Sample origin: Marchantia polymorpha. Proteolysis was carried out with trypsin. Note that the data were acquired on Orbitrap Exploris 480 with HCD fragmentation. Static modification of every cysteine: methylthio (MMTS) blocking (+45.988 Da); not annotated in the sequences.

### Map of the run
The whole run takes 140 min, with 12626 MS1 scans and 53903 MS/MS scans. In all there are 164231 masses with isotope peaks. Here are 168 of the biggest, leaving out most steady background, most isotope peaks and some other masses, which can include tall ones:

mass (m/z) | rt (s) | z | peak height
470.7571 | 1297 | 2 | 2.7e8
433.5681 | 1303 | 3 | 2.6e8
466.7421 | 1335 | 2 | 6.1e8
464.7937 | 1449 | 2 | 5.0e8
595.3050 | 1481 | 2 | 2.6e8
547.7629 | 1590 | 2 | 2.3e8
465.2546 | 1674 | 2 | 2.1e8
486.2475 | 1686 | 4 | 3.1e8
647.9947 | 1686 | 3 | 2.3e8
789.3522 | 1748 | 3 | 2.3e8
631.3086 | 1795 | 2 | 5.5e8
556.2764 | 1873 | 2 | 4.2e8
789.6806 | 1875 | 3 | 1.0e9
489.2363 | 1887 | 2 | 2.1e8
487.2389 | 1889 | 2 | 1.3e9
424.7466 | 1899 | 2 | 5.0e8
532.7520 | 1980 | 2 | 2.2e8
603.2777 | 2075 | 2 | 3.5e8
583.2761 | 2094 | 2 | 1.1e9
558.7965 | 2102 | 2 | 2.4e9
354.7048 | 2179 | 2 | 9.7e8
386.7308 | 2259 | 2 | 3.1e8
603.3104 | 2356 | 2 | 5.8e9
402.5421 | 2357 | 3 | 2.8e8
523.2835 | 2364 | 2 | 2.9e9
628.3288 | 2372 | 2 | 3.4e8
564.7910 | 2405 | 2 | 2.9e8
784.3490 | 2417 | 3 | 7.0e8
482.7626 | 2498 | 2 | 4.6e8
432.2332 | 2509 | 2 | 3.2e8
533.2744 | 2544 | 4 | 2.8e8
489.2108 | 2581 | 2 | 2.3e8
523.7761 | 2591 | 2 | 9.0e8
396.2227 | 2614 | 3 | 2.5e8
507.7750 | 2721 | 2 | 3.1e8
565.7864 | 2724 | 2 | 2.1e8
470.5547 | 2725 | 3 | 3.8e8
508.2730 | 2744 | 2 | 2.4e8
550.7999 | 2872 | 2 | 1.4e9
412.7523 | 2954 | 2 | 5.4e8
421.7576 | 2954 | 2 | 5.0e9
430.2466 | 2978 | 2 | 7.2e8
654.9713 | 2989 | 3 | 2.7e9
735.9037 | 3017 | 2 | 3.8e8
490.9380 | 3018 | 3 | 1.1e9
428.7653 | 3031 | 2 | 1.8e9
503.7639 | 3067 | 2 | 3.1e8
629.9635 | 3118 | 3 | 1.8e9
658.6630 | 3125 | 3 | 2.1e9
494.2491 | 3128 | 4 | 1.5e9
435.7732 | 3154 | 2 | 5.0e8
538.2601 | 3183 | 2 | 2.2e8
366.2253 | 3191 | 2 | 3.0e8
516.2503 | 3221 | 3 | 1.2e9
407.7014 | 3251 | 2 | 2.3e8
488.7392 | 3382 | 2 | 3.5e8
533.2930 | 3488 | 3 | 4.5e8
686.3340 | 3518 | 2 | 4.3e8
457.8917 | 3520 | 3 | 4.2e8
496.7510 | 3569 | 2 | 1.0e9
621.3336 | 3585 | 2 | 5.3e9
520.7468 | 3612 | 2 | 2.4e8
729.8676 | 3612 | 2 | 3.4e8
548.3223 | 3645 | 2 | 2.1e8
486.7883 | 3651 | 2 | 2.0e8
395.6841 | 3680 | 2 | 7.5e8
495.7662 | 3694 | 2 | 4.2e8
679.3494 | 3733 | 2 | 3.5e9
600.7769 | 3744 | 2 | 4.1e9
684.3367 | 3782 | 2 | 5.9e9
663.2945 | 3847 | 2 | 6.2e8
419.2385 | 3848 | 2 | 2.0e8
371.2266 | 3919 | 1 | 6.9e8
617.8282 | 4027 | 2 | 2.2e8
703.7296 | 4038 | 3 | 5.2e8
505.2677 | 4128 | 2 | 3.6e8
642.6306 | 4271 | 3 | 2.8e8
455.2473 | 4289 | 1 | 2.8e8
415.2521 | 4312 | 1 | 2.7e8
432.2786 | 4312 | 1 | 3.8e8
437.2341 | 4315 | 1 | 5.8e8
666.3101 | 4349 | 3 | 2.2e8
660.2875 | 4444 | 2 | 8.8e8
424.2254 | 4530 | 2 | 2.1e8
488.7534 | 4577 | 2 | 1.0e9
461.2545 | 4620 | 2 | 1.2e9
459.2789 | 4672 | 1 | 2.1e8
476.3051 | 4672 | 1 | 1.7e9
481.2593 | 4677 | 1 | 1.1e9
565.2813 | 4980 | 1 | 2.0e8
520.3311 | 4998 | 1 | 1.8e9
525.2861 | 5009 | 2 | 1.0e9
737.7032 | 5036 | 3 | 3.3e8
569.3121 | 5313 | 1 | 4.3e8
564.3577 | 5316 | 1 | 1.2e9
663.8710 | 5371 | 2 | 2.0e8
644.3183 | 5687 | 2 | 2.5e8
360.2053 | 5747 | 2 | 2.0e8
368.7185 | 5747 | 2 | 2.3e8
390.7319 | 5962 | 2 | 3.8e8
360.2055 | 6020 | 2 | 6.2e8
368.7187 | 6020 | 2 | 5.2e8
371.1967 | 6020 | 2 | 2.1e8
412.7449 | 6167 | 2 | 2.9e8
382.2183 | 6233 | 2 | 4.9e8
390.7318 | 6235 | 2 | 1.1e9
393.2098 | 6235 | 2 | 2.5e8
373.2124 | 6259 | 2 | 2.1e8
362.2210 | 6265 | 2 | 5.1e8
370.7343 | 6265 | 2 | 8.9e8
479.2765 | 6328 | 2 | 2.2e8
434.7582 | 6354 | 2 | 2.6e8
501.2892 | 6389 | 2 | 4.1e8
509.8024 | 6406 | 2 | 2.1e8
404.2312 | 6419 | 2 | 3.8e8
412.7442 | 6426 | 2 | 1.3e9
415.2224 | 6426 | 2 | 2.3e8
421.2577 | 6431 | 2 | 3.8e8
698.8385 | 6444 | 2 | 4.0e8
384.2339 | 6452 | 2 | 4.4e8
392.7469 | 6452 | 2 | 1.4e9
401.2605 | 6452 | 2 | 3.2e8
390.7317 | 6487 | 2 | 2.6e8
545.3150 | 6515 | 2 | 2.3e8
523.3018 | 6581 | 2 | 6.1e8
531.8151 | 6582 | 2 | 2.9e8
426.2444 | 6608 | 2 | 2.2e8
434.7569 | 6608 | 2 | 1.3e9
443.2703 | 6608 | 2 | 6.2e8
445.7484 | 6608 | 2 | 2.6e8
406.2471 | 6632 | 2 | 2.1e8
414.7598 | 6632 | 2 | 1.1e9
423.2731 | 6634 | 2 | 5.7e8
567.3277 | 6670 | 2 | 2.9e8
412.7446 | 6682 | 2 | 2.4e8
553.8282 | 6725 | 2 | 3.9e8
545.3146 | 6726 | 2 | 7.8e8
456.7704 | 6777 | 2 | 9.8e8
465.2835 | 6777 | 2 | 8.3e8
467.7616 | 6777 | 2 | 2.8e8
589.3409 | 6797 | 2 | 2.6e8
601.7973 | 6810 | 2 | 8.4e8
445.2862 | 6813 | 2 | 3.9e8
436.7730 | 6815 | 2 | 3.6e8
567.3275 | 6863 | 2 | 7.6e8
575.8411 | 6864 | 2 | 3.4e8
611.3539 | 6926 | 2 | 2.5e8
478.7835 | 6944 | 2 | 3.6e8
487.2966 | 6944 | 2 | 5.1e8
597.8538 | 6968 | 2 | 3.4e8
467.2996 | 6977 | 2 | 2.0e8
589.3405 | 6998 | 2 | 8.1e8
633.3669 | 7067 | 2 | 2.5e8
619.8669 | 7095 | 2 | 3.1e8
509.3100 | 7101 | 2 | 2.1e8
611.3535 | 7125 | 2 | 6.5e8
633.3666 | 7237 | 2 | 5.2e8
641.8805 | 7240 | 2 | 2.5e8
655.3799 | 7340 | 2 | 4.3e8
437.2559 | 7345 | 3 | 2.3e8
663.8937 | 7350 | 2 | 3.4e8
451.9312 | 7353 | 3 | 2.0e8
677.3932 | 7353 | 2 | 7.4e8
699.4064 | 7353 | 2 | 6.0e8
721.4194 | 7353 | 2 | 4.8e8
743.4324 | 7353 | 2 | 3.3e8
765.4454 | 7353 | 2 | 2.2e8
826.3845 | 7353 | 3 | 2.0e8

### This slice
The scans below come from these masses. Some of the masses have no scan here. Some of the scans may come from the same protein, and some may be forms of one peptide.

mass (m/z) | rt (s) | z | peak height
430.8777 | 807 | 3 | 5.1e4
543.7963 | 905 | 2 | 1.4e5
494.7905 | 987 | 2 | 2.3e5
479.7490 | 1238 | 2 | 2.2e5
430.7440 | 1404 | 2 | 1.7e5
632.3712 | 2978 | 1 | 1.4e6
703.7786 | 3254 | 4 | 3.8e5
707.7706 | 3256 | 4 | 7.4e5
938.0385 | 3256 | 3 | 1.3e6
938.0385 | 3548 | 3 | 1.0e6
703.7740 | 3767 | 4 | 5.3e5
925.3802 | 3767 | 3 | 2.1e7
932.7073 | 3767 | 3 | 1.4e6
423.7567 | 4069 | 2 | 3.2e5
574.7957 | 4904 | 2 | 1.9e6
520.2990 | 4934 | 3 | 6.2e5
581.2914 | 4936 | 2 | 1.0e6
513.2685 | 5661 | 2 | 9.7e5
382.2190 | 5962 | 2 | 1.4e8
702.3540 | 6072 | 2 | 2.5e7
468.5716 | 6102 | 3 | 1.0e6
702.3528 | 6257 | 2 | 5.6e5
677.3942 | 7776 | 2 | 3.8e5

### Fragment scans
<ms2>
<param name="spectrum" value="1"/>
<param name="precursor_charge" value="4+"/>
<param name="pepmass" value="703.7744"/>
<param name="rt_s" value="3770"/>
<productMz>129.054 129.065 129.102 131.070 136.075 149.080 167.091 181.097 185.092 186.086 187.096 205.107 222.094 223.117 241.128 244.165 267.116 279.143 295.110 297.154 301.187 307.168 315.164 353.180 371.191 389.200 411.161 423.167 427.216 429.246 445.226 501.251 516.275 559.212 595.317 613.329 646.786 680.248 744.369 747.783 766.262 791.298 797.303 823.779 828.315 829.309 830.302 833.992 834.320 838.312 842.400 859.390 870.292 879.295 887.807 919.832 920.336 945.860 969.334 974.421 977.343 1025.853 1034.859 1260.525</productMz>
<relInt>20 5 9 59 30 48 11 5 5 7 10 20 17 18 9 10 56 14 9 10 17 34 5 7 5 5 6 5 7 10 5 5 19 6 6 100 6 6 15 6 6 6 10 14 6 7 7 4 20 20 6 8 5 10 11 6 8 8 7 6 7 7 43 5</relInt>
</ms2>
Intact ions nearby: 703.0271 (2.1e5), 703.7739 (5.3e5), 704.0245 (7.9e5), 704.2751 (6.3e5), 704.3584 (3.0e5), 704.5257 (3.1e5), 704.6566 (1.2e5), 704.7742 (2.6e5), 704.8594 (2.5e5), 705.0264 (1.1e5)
ID: MYQGGAGGAEGSAPSYSGGDDDMPSGAGPK and a calcium ion in place of two protons (+37.947 Da), position not fixed by the fragments (prob. 40%)
Peak identities: 244.17 (y2), 301.19 (y3), 429.25 (y5), 516.28 (y6), 613.33 (y7), 307.17 (y7++), 744.37 (y8), 859.39 (y9), 974.42 (y10), 838.31 (y17++), 945.86 (y20++), 295.11 (b2), 423.17 (b3), 129.10 (y1-H2O), 595.32 (y7-H2O), 829.31 (y17-H2O++), 267.12 (a2), 129.07 (int GA), 185.09 (int PS), 186.09 (int QG), 136.08 (immonium Y)

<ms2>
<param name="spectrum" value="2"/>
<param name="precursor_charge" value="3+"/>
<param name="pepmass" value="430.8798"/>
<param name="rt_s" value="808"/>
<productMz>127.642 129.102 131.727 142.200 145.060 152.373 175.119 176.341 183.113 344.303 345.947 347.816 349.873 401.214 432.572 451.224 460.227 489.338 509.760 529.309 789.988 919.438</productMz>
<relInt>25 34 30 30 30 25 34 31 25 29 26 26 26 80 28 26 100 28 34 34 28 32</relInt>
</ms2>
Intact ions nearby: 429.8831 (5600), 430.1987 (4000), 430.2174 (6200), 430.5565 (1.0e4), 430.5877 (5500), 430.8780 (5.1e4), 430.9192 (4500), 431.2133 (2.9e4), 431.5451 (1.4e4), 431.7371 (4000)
ID: GSQVSDTSKPER (prob. 99%)
Peak identities: 175.12 (y1), 401.21 (y3), 529.31 (y4), 919.44 (y8), 460.23 (y8++), 509.76 (y9++), 145.06 (b2), 451.22 (y8-H2O++)

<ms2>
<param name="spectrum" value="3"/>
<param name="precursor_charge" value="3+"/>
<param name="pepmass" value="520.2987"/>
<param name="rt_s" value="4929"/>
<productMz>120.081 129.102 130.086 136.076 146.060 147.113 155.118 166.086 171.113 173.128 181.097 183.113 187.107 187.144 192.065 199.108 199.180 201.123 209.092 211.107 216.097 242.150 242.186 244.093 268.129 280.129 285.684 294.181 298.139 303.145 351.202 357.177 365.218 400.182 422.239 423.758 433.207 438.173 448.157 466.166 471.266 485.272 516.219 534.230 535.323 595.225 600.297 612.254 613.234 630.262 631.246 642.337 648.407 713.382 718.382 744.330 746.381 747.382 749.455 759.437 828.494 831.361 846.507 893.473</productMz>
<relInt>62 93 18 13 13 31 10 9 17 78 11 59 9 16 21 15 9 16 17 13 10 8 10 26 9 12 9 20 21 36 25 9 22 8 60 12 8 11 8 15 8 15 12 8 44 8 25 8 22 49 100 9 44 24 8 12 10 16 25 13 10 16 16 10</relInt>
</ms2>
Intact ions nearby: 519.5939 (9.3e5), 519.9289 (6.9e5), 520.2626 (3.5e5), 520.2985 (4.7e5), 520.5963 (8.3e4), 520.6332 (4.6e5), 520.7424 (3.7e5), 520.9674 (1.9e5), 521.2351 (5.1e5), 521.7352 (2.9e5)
ID: IKNEIDPTLIAGFK (prob. 99%)
Peak identities: 147.11 (y1), 294.18 (y2), 351.20 (y3), 422.24 (y4), 535.32 (y5), 648.41 (y6), 749.46 (y7), 846.51 (y8), 423.76 (y8++), 242.19 (b2), 485.27 (b4), 713.38 (b6), 129.10 (y1-H2O), 130.09 (y1-NH3), 828.49 (y8-H2O), 893.47 (b8-H2O), 242.15 (int IAG), 357.18 (int NEI), 120.08 (immonium F)

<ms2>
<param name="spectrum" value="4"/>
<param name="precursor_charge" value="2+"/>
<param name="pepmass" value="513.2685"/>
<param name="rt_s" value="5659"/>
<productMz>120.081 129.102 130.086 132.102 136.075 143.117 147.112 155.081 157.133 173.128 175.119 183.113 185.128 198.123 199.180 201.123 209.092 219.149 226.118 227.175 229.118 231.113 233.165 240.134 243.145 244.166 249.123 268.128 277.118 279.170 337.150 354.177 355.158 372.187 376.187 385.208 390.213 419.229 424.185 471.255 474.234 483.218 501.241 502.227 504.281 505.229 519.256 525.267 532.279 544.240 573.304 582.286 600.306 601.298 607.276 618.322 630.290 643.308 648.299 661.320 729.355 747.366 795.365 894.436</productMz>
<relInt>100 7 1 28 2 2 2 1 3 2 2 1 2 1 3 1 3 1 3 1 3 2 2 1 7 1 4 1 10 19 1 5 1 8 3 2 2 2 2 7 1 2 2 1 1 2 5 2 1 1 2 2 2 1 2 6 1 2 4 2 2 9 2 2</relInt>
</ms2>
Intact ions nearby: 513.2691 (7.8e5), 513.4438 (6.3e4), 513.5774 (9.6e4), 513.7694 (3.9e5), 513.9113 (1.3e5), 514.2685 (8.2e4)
ID: NKEVFEFL (prob. 99%)
Peak identities: 132.10 (y1), 279.17 (y2), 243.15 (b2), 372.19 (b3), 471.26 (b4), 618.32 (b5), 747.37 (b6), 894.44 (b7), 226.12 (b2-NH3), 354.18 (b3-H2O), 355.16 (b3-NH3), 601.30 (b5-NH3), 729.36 (b6-H2O), 201.12 (int EV-CO), 229.12 (int EV), 249.12 (int FE-CO), 277.12 (int FE), 376.19 (int EVF), 424.19 (int FEF), 504.28 (int KEVF), 505.23 (int EVFE), 120.08 (immonium F)

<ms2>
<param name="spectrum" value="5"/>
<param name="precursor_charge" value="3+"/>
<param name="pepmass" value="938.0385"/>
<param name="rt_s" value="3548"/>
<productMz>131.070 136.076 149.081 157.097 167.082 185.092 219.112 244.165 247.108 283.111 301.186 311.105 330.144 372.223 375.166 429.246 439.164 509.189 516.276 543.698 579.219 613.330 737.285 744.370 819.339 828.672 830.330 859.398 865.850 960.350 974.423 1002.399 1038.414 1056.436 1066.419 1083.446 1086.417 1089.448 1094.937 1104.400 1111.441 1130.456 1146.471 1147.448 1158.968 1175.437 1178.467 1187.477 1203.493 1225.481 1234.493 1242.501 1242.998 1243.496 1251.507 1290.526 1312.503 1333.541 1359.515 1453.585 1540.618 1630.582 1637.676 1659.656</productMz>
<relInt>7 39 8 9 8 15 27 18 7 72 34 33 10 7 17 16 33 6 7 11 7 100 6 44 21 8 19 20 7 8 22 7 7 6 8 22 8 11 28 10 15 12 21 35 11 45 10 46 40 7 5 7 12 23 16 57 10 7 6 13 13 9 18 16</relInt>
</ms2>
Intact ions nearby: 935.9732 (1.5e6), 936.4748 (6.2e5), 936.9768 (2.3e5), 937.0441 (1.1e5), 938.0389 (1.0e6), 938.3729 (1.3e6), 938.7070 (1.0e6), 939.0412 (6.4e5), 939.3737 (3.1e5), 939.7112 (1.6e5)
ID: M[Oxidation]YQGGAGGAEGSAPSYSGGDDDMPSGAGPK plus a sodium ion in place of a proton (+21.982 Da), site not determined (prob. 90%)
Peak identities: 244.17 (y2), 301.19 (y3), 372.22 (y4), 429.25 (y5), 516.28 (y6), 613.33 (y7), 744.37 (y8), 859.40 (y9), 974.42 (y10), 1089.45 (y11), 1146.47 (y12), 1203.49 (y13), 1290.53 (y14), 1453.59 (y15), 1540.62 (y16), 1637.68 (y17), 819.34 (y17++), 1002.40 (y21++), 1066.42 (y23++), 1094.94 (y24++), 1130.46 (y25++), 1158.97 (y26++), 1187.48 (y27++), 1251.51 (y28++), 311.11 (b2), 439.16 (b3), 960.35 (b10), 1104.40 (b12), 1175.44 (b13), 1359.52 (b15), 1086.42 (y24-NH3++), 1178.47 (y27-H2O++), 1242.50 (y28-H2O++), 1243.00 (y28-NH3++), 247.11 (b2-CH4SO), 375.17 (b3-CH4SO), 1111.44 (b13-CH4SO), 1659.66 (b19-CH4SO), 283.11 (a2), 1147.45 (a13), 157.10 (int PS-CO), 167.08 (int PS-H2O), 185.09 (int PS), 136.08 (immonium Y), 1243.50 (y28-NH3++ isotope)

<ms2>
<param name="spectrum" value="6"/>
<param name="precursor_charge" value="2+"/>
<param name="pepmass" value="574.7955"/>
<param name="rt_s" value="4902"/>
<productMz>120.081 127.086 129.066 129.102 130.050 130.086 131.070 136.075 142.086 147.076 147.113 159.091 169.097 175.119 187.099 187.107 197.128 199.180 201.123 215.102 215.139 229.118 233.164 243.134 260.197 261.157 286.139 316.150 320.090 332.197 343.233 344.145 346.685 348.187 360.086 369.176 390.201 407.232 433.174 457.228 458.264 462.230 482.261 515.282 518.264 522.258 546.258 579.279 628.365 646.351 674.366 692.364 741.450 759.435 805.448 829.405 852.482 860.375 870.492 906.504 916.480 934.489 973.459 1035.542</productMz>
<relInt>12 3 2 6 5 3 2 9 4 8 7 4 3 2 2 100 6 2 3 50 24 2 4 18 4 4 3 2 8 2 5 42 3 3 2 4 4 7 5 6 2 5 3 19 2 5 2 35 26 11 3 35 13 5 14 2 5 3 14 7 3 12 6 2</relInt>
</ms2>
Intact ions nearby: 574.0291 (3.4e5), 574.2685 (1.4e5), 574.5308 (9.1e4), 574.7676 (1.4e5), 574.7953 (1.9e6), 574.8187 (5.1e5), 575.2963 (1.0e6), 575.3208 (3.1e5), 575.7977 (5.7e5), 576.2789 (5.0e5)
ID: DVEILGDM[Oxidation]LK (prob. 99%)
Peak identities: 147.11 (y1), 260.20 (y2), 407.23 (y3), 522.26 (y4), 579.28 (y5), 692.36 (y6), 346.69 (y6++), 805.45 (y7), 934.49 (y8), 215.10 (b2), 344.15 (b3), 457.23 (b4), 129.10 (y1-H2O), 130.09 (y1-NH3), 343.23 (y3-CH4SO), 390.20 (y3-NH3), 458.26 (y4-CH4SO), 515.28 (y5-CH4SO), 628.37 (y6-CH4SO), 741.45 (y7-CH4SO), 870.49 (y8-CH4SO), 916.48 (y8-H2O), 187.11 (a2), 316.15 (a3), 201.12 (int VE-CO), 215.14 (int EI-CO), 229.12 (int VE), 243.13 (int EI), 286.14 (int LGD), 320.09 (int GDM[Oxidation]), 433.17 (int LGDM[Oxidation])

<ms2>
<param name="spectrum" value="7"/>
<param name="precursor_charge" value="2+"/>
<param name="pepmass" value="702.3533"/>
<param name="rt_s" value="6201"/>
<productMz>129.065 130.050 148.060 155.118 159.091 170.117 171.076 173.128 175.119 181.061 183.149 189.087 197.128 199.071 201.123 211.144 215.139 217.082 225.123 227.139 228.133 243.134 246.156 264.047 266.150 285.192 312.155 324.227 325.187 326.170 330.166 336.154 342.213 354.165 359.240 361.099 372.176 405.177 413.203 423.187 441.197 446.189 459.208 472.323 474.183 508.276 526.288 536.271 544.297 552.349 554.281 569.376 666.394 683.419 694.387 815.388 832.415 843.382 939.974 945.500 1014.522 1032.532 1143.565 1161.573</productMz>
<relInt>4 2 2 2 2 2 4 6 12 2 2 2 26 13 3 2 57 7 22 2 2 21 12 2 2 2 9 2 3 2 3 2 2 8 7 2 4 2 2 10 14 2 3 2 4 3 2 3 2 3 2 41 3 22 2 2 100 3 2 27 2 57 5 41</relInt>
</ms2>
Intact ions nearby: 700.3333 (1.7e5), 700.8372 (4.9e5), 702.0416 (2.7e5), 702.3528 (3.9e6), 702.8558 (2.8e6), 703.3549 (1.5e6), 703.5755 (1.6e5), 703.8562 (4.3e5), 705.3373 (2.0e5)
ID: ELESICNPIIAR (prob. 99%)
Peak identities: 175.12 (y1), 246.16 (y2), 359.24 (y3), 472.32 (y4), 569.38 (y5), 683.42 (y6), 342.21 (y6++), 832.42 (y7), 945.50 (y8), 1032.53 (y9), 1161.57 (y10), 243.13 (b2), 372.18 (b3), 459.21 (b4), 552.35 (y5-NH3), 666.39 (y6-NH3), 815.39 (y7-NH3), 1014.52 (y9-H2O), 1143.57 (y10-H2O), 225.12 (b2-H2O), 354.17 (b3-H2O), 441.20 (b4-H2O), 554.28 (b5-H2O), 215.14 (a2), 173.13 (int SI-CO), 183.15 (int PI-CO), 189.09 (int ES-CO), 199.07 (int ES-H2O), 201.12 (int SI), 211.14 (int PI), 217.08 (int ES), 264.05 (int CN), 312.16 (int LES-H2O), 324.23 (int PII), 325.19 (int NPI), 330.17 (int LES), 361.10 (int CNP), 474.18 (int ICNP)

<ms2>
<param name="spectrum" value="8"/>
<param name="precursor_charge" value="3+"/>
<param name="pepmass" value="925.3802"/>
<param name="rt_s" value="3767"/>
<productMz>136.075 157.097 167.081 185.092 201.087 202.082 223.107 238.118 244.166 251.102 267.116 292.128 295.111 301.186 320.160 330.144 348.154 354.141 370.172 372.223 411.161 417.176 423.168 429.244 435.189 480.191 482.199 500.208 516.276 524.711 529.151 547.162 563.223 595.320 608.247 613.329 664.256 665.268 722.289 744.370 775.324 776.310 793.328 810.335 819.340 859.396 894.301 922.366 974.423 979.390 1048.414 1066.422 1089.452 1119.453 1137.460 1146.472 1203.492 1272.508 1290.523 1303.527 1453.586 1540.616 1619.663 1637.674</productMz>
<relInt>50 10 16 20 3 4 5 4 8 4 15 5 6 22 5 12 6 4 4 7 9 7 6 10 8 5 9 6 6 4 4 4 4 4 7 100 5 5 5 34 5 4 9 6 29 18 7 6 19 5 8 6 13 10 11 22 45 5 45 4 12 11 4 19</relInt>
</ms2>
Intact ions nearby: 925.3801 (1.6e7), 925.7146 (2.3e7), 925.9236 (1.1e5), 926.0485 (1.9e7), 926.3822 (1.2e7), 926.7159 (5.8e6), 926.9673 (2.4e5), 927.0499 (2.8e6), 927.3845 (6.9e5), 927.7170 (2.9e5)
Relative to scan 5, this peptide measures about 37.97 Da lighter. The peaks in common include scan 5's y11, y12, y13, y14, y15, y16, y17 and y17++. Moved by the same mass: scan 5's b10 to 922.37, b12 to 1066.42, b13 to 1137.46.
ID: MYQGGAGGAEGSAPSYSGGDDDMPSGAGPK (prob. 99%)
Peak identities: 244.17 (y2), 301.19 (y3), 372.22 (y4), 429.24 (y5), 516.28 (y6), 613.33 (y7), 744.37 (y8), 859.40 (y9), 974.42 (y10), 1089.45 (y11), 1146.47 (y12), 1203.49 (y13), 1290.52 (y14), 1453.59 (y15), 1540.62 (y16), 1637.67 (y17), 819.34 (y17++), 295.11 (b2), 423.17 (b3), 480.19 (b4), 608.25 (b6), 665.27 (b7), 722.29 (b8), 793.33 (b9), 922.37 (b10), 979.39 (b11), 1066.42 (b12), 1137.46 (b13), 595.32 (y7-H2O), 1272.51 (y14-H2O), 1619.66 (y17-H2O), 810.34 (y17-H2O++), 775.32 (b9-H2O), 1048.41 (b12-H2O), 1303.53 (b15-H2O), 267.12 (a2), 157.10 (int PS-CO), 167.08 (int PS-H2O), 185.09 (int PS), 201.09 (int AE), 202.08 (int SGG), 223.11 (int SY-CO), 251.10 (int SY), 292.13 (int YQ), 330.14 (int PSY-H2O), 348.15 (int PSY), 370.17 (int PSGAG), 435.19 (int PSYS), 136.08 (immonium Y)

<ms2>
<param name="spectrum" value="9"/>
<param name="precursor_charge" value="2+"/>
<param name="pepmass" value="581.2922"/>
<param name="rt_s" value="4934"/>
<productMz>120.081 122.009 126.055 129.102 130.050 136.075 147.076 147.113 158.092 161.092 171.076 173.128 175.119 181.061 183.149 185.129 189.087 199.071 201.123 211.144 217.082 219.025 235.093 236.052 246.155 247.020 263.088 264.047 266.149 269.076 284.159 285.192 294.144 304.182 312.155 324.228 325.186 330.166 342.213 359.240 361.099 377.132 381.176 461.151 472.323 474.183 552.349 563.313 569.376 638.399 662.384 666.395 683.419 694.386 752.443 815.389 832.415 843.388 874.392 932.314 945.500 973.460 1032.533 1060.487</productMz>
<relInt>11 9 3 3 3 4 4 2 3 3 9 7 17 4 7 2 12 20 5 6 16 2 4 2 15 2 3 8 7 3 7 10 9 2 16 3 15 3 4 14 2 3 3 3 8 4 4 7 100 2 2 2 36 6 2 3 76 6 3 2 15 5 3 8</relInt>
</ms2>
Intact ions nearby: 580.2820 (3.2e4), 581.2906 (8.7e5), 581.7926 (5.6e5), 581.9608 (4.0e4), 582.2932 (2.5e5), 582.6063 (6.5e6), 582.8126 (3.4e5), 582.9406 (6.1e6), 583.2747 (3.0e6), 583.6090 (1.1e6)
Against scan 7, the neutral mass is about 242.12 Da lighter. The peaks in common include that scan's y3, y4, y5, y6, y6++, y7, y8 and y9. Shifted by that mass: scan 7's b4 to 217.08 (b2 here).
ID: ESICNPIIAR (prob. 99%)
Peak identities: 175.12 (y1), 246.16 (y2), 359.24 (y3), 472.32 (y4), 569.38 (y5), 285.19 (y5++), 683.42 (y6), 342.21 (y6++), 832.42 (y7), 945.50 (y8), 1032.53 (y9), 217.08 (b2), 330.17 (b3), 158.09 (y1-NH3), 552.35 (y5-NH3), 666.40 (y6-NH3), 815.39 (y7-NH3), 199.07 (b2-H2O), 312.16 (b3-H2O), 461.15 (b4-H2O), 189.09 (a2), 173.13 (int SI-CO), 183.15 (int PI-CO), 185.13 (int IA), 201.12 (int SI), 211.14 (int PI), 235.09 (int IC-CO), 236.05 (int CN-CO), 263.09 (int IC), 264.05 (int CN), 324.23 (int PII), 325.19 (int NPI), 361.10 (int CNP), 377.13 (int ICN), 474.18 (int ICNP)

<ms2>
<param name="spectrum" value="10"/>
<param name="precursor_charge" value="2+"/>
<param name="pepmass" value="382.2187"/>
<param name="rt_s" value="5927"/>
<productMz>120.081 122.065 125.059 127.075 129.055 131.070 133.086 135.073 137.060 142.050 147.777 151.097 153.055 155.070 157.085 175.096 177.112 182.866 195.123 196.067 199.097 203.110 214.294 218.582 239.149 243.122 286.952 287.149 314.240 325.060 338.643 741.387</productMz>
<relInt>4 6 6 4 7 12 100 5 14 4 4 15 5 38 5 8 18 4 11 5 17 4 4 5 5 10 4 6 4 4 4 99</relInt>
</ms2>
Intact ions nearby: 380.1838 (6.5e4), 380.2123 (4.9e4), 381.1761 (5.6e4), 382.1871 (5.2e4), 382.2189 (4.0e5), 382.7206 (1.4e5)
ID: unidentified

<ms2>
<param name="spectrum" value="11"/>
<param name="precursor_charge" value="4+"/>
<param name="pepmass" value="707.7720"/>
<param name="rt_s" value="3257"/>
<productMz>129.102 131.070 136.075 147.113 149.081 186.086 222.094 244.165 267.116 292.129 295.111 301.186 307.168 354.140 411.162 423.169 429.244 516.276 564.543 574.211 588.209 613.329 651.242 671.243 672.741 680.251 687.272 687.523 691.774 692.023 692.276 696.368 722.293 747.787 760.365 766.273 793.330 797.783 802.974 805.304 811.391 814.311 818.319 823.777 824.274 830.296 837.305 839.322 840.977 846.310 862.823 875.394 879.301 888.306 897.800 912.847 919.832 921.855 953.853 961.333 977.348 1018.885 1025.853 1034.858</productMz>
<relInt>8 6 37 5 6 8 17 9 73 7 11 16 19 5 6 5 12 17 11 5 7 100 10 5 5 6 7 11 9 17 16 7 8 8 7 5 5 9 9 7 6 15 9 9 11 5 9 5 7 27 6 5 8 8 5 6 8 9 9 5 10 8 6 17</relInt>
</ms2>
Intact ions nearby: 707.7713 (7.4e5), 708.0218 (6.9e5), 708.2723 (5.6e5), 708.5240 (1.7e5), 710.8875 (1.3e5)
ID: no peptide assigned

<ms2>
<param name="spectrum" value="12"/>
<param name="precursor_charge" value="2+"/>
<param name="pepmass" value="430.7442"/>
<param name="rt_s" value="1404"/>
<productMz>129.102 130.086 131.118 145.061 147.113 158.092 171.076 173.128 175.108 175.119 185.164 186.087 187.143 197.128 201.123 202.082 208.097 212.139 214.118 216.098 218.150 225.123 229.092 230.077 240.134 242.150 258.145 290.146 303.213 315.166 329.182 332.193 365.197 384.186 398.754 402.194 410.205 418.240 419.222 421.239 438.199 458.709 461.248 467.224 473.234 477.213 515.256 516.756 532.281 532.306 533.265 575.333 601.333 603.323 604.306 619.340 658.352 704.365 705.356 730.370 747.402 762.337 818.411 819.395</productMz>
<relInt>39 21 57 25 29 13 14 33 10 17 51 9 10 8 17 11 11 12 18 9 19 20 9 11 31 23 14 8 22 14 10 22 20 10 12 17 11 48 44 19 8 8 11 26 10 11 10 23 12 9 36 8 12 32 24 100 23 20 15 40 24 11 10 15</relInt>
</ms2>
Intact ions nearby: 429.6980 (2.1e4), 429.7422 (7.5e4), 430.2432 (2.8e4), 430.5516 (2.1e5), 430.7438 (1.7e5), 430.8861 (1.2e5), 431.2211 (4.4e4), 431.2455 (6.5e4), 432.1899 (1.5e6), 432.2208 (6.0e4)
ID: IQSLSNAK (prob. 99%)
Peak identities: 147.11 (y1), 218.15 (y2), 332.19 (y3), 419.22 (y4), 532.31 (y5), 619.34 (y6), 747.40 (y7), 242.15 (b2), 329.18 (b3), 129.10 (y1-H2O), 130.09 (y1-NH3), 201.12 (y2-NH3), 315.17 (y3-NH3), 402.19 (y4-NH3), 258.15 (y5-NH3++), 601.33 (y6-H2O), 730.37 (y7-NH3), 365.20 (y7-H2O++), 225.12 (b2-NH3)

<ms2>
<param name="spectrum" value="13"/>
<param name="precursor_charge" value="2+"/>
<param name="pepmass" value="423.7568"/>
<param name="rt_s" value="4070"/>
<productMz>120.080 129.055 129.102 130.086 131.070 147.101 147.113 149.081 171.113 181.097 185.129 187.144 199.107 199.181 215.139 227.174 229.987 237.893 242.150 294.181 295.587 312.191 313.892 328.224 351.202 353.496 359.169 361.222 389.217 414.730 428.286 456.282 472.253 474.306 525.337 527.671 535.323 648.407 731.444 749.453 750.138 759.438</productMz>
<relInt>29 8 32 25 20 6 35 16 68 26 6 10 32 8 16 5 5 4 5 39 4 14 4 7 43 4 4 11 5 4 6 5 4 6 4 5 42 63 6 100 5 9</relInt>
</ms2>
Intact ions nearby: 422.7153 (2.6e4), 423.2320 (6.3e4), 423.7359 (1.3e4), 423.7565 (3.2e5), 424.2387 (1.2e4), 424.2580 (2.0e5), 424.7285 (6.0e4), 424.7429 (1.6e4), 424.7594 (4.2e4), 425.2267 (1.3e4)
Compared with scan 3, this peptide measures about 712.38 Da lighter. Shared peaks include that scan's y1, y2, y3, y5, y6 and y7.
ID: PTLIAGFK (prob. 99%)
Peak identities: 147.11 (y1), 294.18 (y2), 351.20 (y3), 535.32 (y5), 648.41 (y6), 749.45 (y7), 199.11 (b2), 312.19 (b3), 129.10 (y1-H2O), 130.09 (y1-NH3), 731.44 (y7-H2O), 181.10 (b2-H2O), 171.11 (a2), 185.13 (int IA), 187.14 (int TL-CO), 199.18 (int LI-CO), 215.14 (int TL), 227.17 (int LI), 242.15 (int IAG), 328.22 (int TLI), 389.22 (int IAGF), 120.08 (immonium F)

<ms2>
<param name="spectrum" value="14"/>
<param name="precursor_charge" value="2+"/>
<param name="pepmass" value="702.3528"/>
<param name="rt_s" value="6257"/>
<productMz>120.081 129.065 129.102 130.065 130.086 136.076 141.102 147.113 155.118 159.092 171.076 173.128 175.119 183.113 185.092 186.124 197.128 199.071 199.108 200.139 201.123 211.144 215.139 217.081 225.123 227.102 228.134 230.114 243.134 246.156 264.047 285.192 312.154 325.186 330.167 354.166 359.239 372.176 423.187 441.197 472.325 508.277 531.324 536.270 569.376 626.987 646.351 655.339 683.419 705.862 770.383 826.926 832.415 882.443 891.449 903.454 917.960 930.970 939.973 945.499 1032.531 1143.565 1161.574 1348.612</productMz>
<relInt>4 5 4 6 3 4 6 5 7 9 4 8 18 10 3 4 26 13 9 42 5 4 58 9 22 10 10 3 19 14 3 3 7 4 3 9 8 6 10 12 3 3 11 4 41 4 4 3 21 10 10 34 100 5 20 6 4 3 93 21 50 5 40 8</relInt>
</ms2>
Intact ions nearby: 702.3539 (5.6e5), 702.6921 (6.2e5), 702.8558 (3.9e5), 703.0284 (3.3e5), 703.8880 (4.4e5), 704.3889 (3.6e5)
Same precursor as scan 7. Recurring here: that scan's y3, y4, y5, y6, y7, y8, y9 and y10.
ID: ELESICNPIIAR (prob. 99%)
Peak identities: 175.12 (y1), 246.16 (y2), 359.24 (y3), 472.33 (y4), 569.38 (y5), 683.42 (y6), 832.42 (y7), 945.50 (y8), 1032.53 (y9), 1161.57 (y10), 243.13 (b2), 372.18 (b3), 1143.57 (y10-H2O), 225.12 (b2-H2O), 354.17 (b3-H2O), 441.20 (b4-H2O), 215.14 (a2), 173.13 (int SI-CO), 183.11 (int SI-H2O), 199.07 (int ES-H2O), 201.12 (int SI), 211.14 (int PI), 217.08 (int ES), 264.05 (int CN), 312.15 (int LES-H2O), 325.19 (int NPI), 330.17 (int LES)

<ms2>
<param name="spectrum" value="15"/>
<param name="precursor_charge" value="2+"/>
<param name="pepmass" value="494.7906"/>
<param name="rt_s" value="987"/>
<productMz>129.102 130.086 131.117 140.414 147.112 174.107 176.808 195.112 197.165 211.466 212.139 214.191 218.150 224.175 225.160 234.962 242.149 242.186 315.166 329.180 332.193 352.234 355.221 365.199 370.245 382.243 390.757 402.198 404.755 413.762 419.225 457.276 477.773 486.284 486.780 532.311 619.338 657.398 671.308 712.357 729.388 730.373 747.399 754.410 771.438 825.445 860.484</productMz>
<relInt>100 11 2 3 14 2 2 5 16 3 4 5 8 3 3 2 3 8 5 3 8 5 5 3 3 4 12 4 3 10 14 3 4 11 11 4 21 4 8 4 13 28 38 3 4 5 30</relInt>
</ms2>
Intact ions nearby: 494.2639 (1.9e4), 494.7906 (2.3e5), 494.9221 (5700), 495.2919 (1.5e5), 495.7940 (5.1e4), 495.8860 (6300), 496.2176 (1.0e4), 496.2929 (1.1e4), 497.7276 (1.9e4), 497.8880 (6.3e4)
Relative to scan 12, the neutral mass is about 128.09 Da heavier. Shared peaks include scan 12's y1, y2, y3, y4, y5, y6 and y7. Moved by the same mass: that scan's b2 to 370.25 (b3 here), b3 to 457.28 (b4 here).
ID: KIQSLSNAK (prob. 99%)
Peak identities: 147.11 (y1), 218.15 (y2), 332.19 (y3), 419.23 (y4), 532.31 (y5), 619.34 (y6), 747.40 (y7), 860.48 (y8), 242.19 (b2), 370.25 (b3), 457.28 (b4), 657.40 (b6), 771.44 (b7), 129.10 (y1-H2O), 130.09 (y1-NH3), 315.17 (y3-NH3), 402.20 (y4-NH3), 729.39 (y7-H2O), 730.37 (y7-NH3), 365.20 (y7-H2O++), 224.18 (b2-H2O), 225.16 (b2-NH3), 352.23 (b3-H2O), 754.41 (b7-NH3), 825.45 (b8-NH3), 214.19 (a2), 486.28 (precursor-NH3++), 242.15 (int IQ), 329.18 (int IQS)

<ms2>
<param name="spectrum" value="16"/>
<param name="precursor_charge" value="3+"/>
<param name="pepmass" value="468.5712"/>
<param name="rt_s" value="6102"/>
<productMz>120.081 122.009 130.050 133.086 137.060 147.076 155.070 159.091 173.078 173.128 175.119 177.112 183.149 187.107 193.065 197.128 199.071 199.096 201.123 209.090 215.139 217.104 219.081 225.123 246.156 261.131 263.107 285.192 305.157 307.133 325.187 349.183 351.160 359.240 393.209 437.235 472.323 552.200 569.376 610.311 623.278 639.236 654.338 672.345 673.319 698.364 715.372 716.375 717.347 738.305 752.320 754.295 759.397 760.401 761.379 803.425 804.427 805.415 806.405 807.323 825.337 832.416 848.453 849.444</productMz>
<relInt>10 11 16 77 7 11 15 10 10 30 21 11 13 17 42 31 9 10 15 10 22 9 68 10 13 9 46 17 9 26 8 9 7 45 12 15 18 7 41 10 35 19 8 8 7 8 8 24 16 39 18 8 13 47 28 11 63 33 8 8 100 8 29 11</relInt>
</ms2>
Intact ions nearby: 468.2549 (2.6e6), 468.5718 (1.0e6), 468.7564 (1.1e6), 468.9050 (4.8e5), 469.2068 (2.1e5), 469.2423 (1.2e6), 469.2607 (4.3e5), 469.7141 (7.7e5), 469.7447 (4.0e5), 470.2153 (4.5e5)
Same neutral mass as scan 7, in a different charge state, but 2 min earlier. The peaks in common include that scan's y1, y2, y3, y4, y5 and y7.
ID: ELESICNPIIAR (prob. 90%)
Peak identities: 175.12 (y1), 246.16 (y2), 359.24 (y3), 472.32 (y4), 569.38 (y5), 285.19 (y5++), 832.42 (y7), 225.12 (b2-H2O), 215.14 (a2)

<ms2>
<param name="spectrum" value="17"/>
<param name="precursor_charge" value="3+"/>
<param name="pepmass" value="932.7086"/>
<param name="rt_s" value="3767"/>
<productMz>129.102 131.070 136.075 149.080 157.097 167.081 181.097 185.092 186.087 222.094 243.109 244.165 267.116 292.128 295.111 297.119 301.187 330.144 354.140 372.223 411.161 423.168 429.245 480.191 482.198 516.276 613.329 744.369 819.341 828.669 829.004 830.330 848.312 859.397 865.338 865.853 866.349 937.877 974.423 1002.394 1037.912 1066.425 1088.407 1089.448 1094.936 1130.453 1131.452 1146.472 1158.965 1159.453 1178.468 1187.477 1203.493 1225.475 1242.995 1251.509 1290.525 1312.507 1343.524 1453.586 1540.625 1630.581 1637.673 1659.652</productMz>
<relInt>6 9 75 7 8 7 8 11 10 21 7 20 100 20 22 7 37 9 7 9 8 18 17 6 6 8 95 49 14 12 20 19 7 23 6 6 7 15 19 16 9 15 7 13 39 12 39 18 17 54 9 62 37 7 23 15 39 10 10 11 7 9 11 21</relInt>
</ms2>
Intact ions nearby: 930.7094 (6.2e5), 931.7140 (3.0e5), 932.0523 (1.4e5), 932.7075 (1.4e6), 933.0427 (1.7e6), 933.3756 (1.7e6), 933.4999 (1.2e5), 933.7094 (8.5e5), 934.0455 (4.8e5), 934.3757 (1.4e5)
Against scan 5, this peptide measures about 15.99 Da lighter. The peaks in common include scan 5's y17++, y21++, y23++, y24++, y25++, y26++, y27++ and y28++. Shifted by that mass: scan 5's b2 to 295.11, b3 to 423.17, b12 to 1088.41, b13 to 1159.45, b15 to 1343.52.
ID: MYQGGAGGAEGSAPSYSGGDDDMPSGAGPK + a sodium ion in place of a proton (+21.982 Da) (site open) (prob. 90%)
Peak identities: 244.17 (y2), 301.19 (y3), 372.22 (y4), 429.25 (y5), 516.28 (y6), 613.33 (y7), 744.37 (y8), 859.40 (y9), 974.42 (y10), 1089.45 (y11), 1146.47 (y12), 1203.49 (y13), 1290.53 (y14), 1453.59 (y15), 1540.63 (y16), 1637.67 (y17), 819.34 (y17++), 1002.39 (y21++), 1037.91 (y22++), 1066.43 (y23++), 1094.94 (y24++), 1130.45 (y25++), 1158.97 (y26++), 1187.48 (y27++), 1251.51 (y28++), 295.11 (b2), 423.17 (b3), 480.19 (b4), 1088.41 (b12), 1159.45 (b13), 1343.52 (b15), 129.10 (y1-H2O), 1178.47 (y27-H2O++), 1243.00 (y28-NH3++), 267.12 (a2), 1131.45 (a13), 157.10 (int PS-CO), 167.08 (int PS-H2O), 185.09 (int PS), 186.09 (int QG), 243.11 (int QGG), 292.13 (int YQ), 136.08 (immonium Y)

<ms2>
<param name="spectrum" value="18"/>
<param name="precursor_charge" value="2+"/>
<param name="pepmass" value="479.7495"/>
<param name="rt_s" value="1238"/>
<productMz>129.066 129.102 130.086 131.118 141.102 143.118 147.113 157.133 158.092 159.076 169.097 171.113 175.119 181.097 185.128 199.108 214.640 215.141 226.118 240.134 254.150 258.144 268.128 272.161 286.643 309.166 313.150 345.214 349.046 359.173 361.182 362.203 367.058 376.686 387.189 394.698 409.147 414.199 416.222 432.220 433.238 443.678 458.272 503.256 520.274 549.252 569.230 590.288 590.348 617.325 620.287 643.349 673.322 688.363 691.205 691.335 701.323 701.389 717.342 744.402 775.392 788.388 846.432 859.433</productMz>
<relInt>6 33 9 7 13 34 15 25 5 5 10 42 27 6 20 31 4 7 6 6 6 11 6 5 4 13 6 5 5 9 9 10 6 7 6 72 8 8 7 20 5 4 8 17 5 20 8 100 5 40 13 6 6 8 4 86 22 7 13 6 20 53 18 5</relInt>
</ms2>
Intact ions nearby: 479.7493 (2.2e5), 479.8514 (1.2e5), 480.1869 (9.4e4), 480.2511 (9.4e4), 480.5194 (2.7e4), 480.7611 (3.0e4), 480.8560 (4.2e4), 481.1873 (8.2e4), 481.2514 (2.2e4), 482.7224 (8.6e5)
ID: VAPTSAAADR (prob. 99%)
Peak identities: 175.12 (y1), 361.18 (y3), 432.22 (y4), 503.26 (y5), 590.29 (y6), 691.34 (y7), 788.39 (y8), 394.70 (y8++), 859.43 (y9), 171.11 (b2), 158.09 (y1-NH3), 286.64 (y6-H2O++), 673.32 (y7-H2O), 143.12 (a2), 141.10 (int AP-CO), 159.08 (int SA), 169.10 (int AP), 181.10 (int PT-H2O), 199.11 (int PT)

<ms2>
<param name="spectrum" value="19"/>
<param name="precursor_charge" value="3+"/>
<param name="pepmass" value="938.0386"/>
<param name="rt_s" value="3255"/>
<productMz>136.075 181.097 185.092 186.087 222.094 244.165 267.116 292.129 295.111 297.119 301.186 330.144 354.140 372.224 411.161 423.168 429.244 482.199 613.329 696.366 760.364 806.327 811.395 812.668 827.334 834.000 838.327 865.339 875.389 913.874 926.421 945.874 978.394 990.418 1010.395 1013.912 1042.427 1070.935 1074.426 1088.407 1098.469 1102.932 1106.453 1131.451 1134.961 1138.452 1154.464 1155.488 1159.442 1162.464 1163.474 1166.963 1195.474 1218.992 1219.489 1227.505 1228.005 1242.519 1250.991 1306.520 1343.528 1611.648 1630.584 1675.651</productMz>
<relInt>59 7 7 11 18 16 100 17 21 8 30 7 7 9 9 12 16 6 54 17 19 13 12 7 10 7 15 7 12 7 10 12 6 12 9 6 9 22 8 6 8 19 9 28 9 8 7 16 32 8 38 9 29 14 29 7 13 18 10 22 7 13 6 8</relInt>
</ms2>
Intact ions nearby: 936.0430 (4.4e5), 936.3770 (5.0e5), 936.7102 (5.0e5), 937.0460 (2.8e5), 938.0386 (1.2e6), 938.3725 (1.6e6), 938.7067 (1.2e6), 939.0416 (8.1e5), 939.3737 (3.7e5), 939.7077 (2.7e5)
Same precursor as scan 5, but 5 min earlier. A modification may sit on another residue here, which would move the fragments between the two sites. The peaks in common include scan 5's y2, y3, y4, y5 and y7.
ID: MYQGGAGGAEGSAPSYSGGDDDM[Oxidation]PSGAGPK, carrying a sodium ion in place of a proton (+21.982 Da) at an undetermined site (prob. 90%)
Peak identities: 244.17 (y2), 301.19 (y3), 372.22 (y4), 429.24 (y5), 613.33 (y7), 760.36 (y8), 875.39 (y9), 990.42 (y10), 1162.46 (y12), 1219.49 (y13), 1306.52 (y14), 827.33 (y17++), 1010.40 (y21++), 1074.43 (y23++), 1102.93 (y24++), 1138.45 (y25++), 1166.96 (y26++), 1195.47 (y27++), 295.11 (b2), 423.17 (b3), 1088.41 (b12), 1159.44 (b13), 1343.53 (b15), 696.37 (y8-CH4SO), 811.40 (y9-CH4SO), 926.42 (y10-CH4SO), 1098.47 (y12-CH4SO), 1155.49 (y13-CH4SO), 1242.52 (y14-CH4SO), 978.39 (y21-CH4SO++), 1042.43 (y23-CH4SO++), 1070.94 (y24-CH4SO++), 1106.45 (y25-CH4SO++), 1134.96 (y26-CH4SO++), 1163.47 (y27-CH4SO++), 1250.99 (y28-NH3++), 267.12 (a2), 1131.45 (a13), 185.09 (int PS), 186.09 (int QG), 292.13 (int YQ), 136.08 (immonium Y)

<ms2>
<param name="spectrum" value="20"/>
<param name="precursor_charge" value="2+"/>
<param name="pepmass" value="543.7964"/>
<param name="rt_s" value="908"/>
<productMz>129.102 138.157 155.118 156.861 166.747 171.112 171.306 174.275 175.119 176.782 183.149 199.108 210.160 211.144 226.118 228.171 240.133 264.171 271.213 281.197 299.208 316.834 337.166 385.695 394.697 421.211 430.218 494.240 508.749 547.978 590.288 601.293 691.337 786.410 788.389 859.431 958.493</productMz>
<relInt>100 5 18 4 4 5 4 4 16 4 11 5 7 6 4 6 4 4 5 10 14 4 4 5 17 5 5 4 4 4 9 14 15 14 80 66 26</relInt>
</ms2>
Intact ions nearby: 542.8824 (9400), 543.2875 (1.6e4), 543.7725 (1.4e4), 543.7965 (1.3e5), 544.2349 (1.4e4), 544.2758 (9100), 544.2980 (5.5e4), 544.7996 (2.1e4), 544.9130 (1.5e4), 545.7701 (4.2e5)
Compared with scan 18, this peptide measures about 128.09 Da heavier. Recurring here: that scan's y1, y6, y7, y8, y8++ and y9. Shifted by that mass: scan 18's b2 to 299.21 (b3 here).
ID: KVAPTSAAADR (prob. 99%)
Peak identities: 175.12 (y1), 590.29 (y6), 691.34 (y7), 788.39 (y8), 394.70 (y8++), 859.43 (y9), 430.22 (y9++), 958.49 (y10), 228.17 (b2), 299.21 (b3), 337.17 (y7-H2O++), 385.70 (y8-H2O++), 421.21 (y9-H2O++), 210.16 (b2-H2O), 211.14 (b2-NH3), 281.20 (b3-H2O), 271.21 (a3), 171.11 (int VA), 199.11 (int PT)

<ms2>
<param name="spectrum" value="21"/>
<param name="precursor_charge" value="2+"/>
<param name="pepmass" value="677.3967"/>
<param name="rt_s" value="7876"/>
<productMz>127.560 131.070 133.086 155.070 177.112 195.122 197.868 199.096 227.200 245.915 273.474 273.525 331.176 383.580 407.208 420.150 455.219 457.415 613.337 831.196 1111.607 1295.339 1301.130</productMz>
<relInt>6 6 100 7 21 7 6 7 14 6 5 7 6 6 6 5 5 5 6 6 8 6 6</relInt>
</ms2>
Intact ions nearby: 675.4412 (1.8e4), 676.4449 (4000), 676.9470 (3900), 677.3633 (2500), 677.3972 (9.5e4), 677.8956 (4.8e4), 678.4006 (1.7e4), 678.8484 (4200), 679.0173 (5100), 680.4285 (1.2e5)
ID: unknown

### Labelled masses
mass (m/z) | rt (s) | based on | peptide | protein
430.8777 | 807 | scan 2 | GSQVSDTSKPER | C3H1-type domain-containing protein (A0AAF6ALS9)
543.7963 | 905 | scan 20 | KVAPTSAAADR | C3H1-type domain-containing protein (A0AAF6ALS9)
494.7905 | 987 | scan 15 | KIQSLSNAK | ATP synthase delta chain, chloroplastic (A0A176WST2)
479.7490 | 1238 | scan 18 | VAPTSAAADR | C3H1-type domain-containing protein (A0AAF6ALS9)
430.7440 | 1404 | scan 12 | IQSLSNAK | ATP synthase delta chain, chloroplastic (A0A176WST2)
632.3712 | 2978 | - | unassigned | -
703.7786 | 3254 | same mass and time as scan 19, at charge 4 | MYQGGAGGAEGSAPSYSGGDDDM[Oxidation]PSGAGPK and a sodium ion in place of a proton (+21.982 Da), position not fixed by the fragments | Uncharacterized protein (A0A176VKF2)
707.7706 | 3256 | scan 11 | unassigned | -
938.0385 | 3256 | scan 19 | MYQGGAGGAEGSAPSYSGGDDDM[Oxidation]PSGAGPK with a sodium ion in place of a proton (+21.982 Da) (unlocalised) | Uncharacterized protein (A0A176VKF2)
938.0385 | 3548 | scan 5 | M[Oxidation]YQGGAGGAEGSAPSYSGGDDDMPSGAGPK with a sodium ion in place of a proton (+21.982 Da) (unlocalised) | Uncharacterized protein (A0A176VKF2)
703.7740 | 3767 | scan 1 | MYQGGAGGAEGSAPSYSGGDDDMPSGAGPK + a calcium ion in place of two protons (+37.947 Da) (site open) (only a guess) | Uncharacterized protein (A0A176VKF2), if the peptide is right
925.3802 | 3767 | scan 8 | MYQGGAGGAEGSAPSYSGGDDDMPSGAGPK | Uncharacterized protein (A0A176VKF2)
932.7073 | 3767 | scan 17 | MYQGGAGGAEGSAPSYSGGDDDMPSGAGPK, carrying a sodium ion in place of a proton (+21.982 Da) at an undetermined site | Uncharacterized protein (A0A176VKF2)
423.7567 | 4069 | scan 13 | PTLIAGFK | ATP synthase delta chain, chloroplastic (A0A176WST2)
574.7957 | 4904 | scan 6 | DVEILGDM[Oxidation]LK | ATP synthase delta chain, chloroplastic (A0A176WST2)
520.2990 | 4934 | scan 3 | IKNEIDPTLIAGFK | ATP synthase delta chain, chloroplastic (A0A176WST2)
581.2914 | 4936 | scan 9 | ESICNPIIAR | Uncharacterized protein (A0A176VKF2)
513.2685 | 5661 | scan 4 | NKEVFEFL | ATP synthase delta chain, chloroplastic (A0A176WST2)
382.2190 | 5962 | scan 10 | probably an ethoxylated polymer, one of a series 44.026 Da apart in neutral mass | -
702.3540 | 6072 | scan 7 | ELESICNPIIAR | Uncharacterized protein (A0A176VKF2)
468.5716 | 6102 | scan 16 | ELESICNPIIAR | Uncharacterized protein (A0A176VKF2)
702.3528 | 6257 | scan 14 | ELESICNPIIAR | Uncharacterized protein (A0A176VKF2)
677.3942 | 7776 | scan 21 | unassigned | -

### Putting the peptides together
- Scans 2, 18 and 20: 3 peptides of C3H1-type domain-containing protein (Mp_1g05400, A0AAF6ALS9). These scans cover residues 73-83 and 135-146 of its 1115 residues.
- Scans 3, 4, 6, 12, 13 and 15: 6 peptides of ATP synthase delta chain, chloroplastic (AXG93_1356s1050, A0A176WST2). These scans cover residues 272-289, 371-379 and 383-396 of its 431 residues.
- Scans 5, 7, 8, 9, 14, 16, 17 and 19: 3 peptides of Uncharacterized protein (AXG93_3506s1130, A0A176VKF2). These scans cover residues 604-645 of its 650 residues. Scan 1 may belong here too.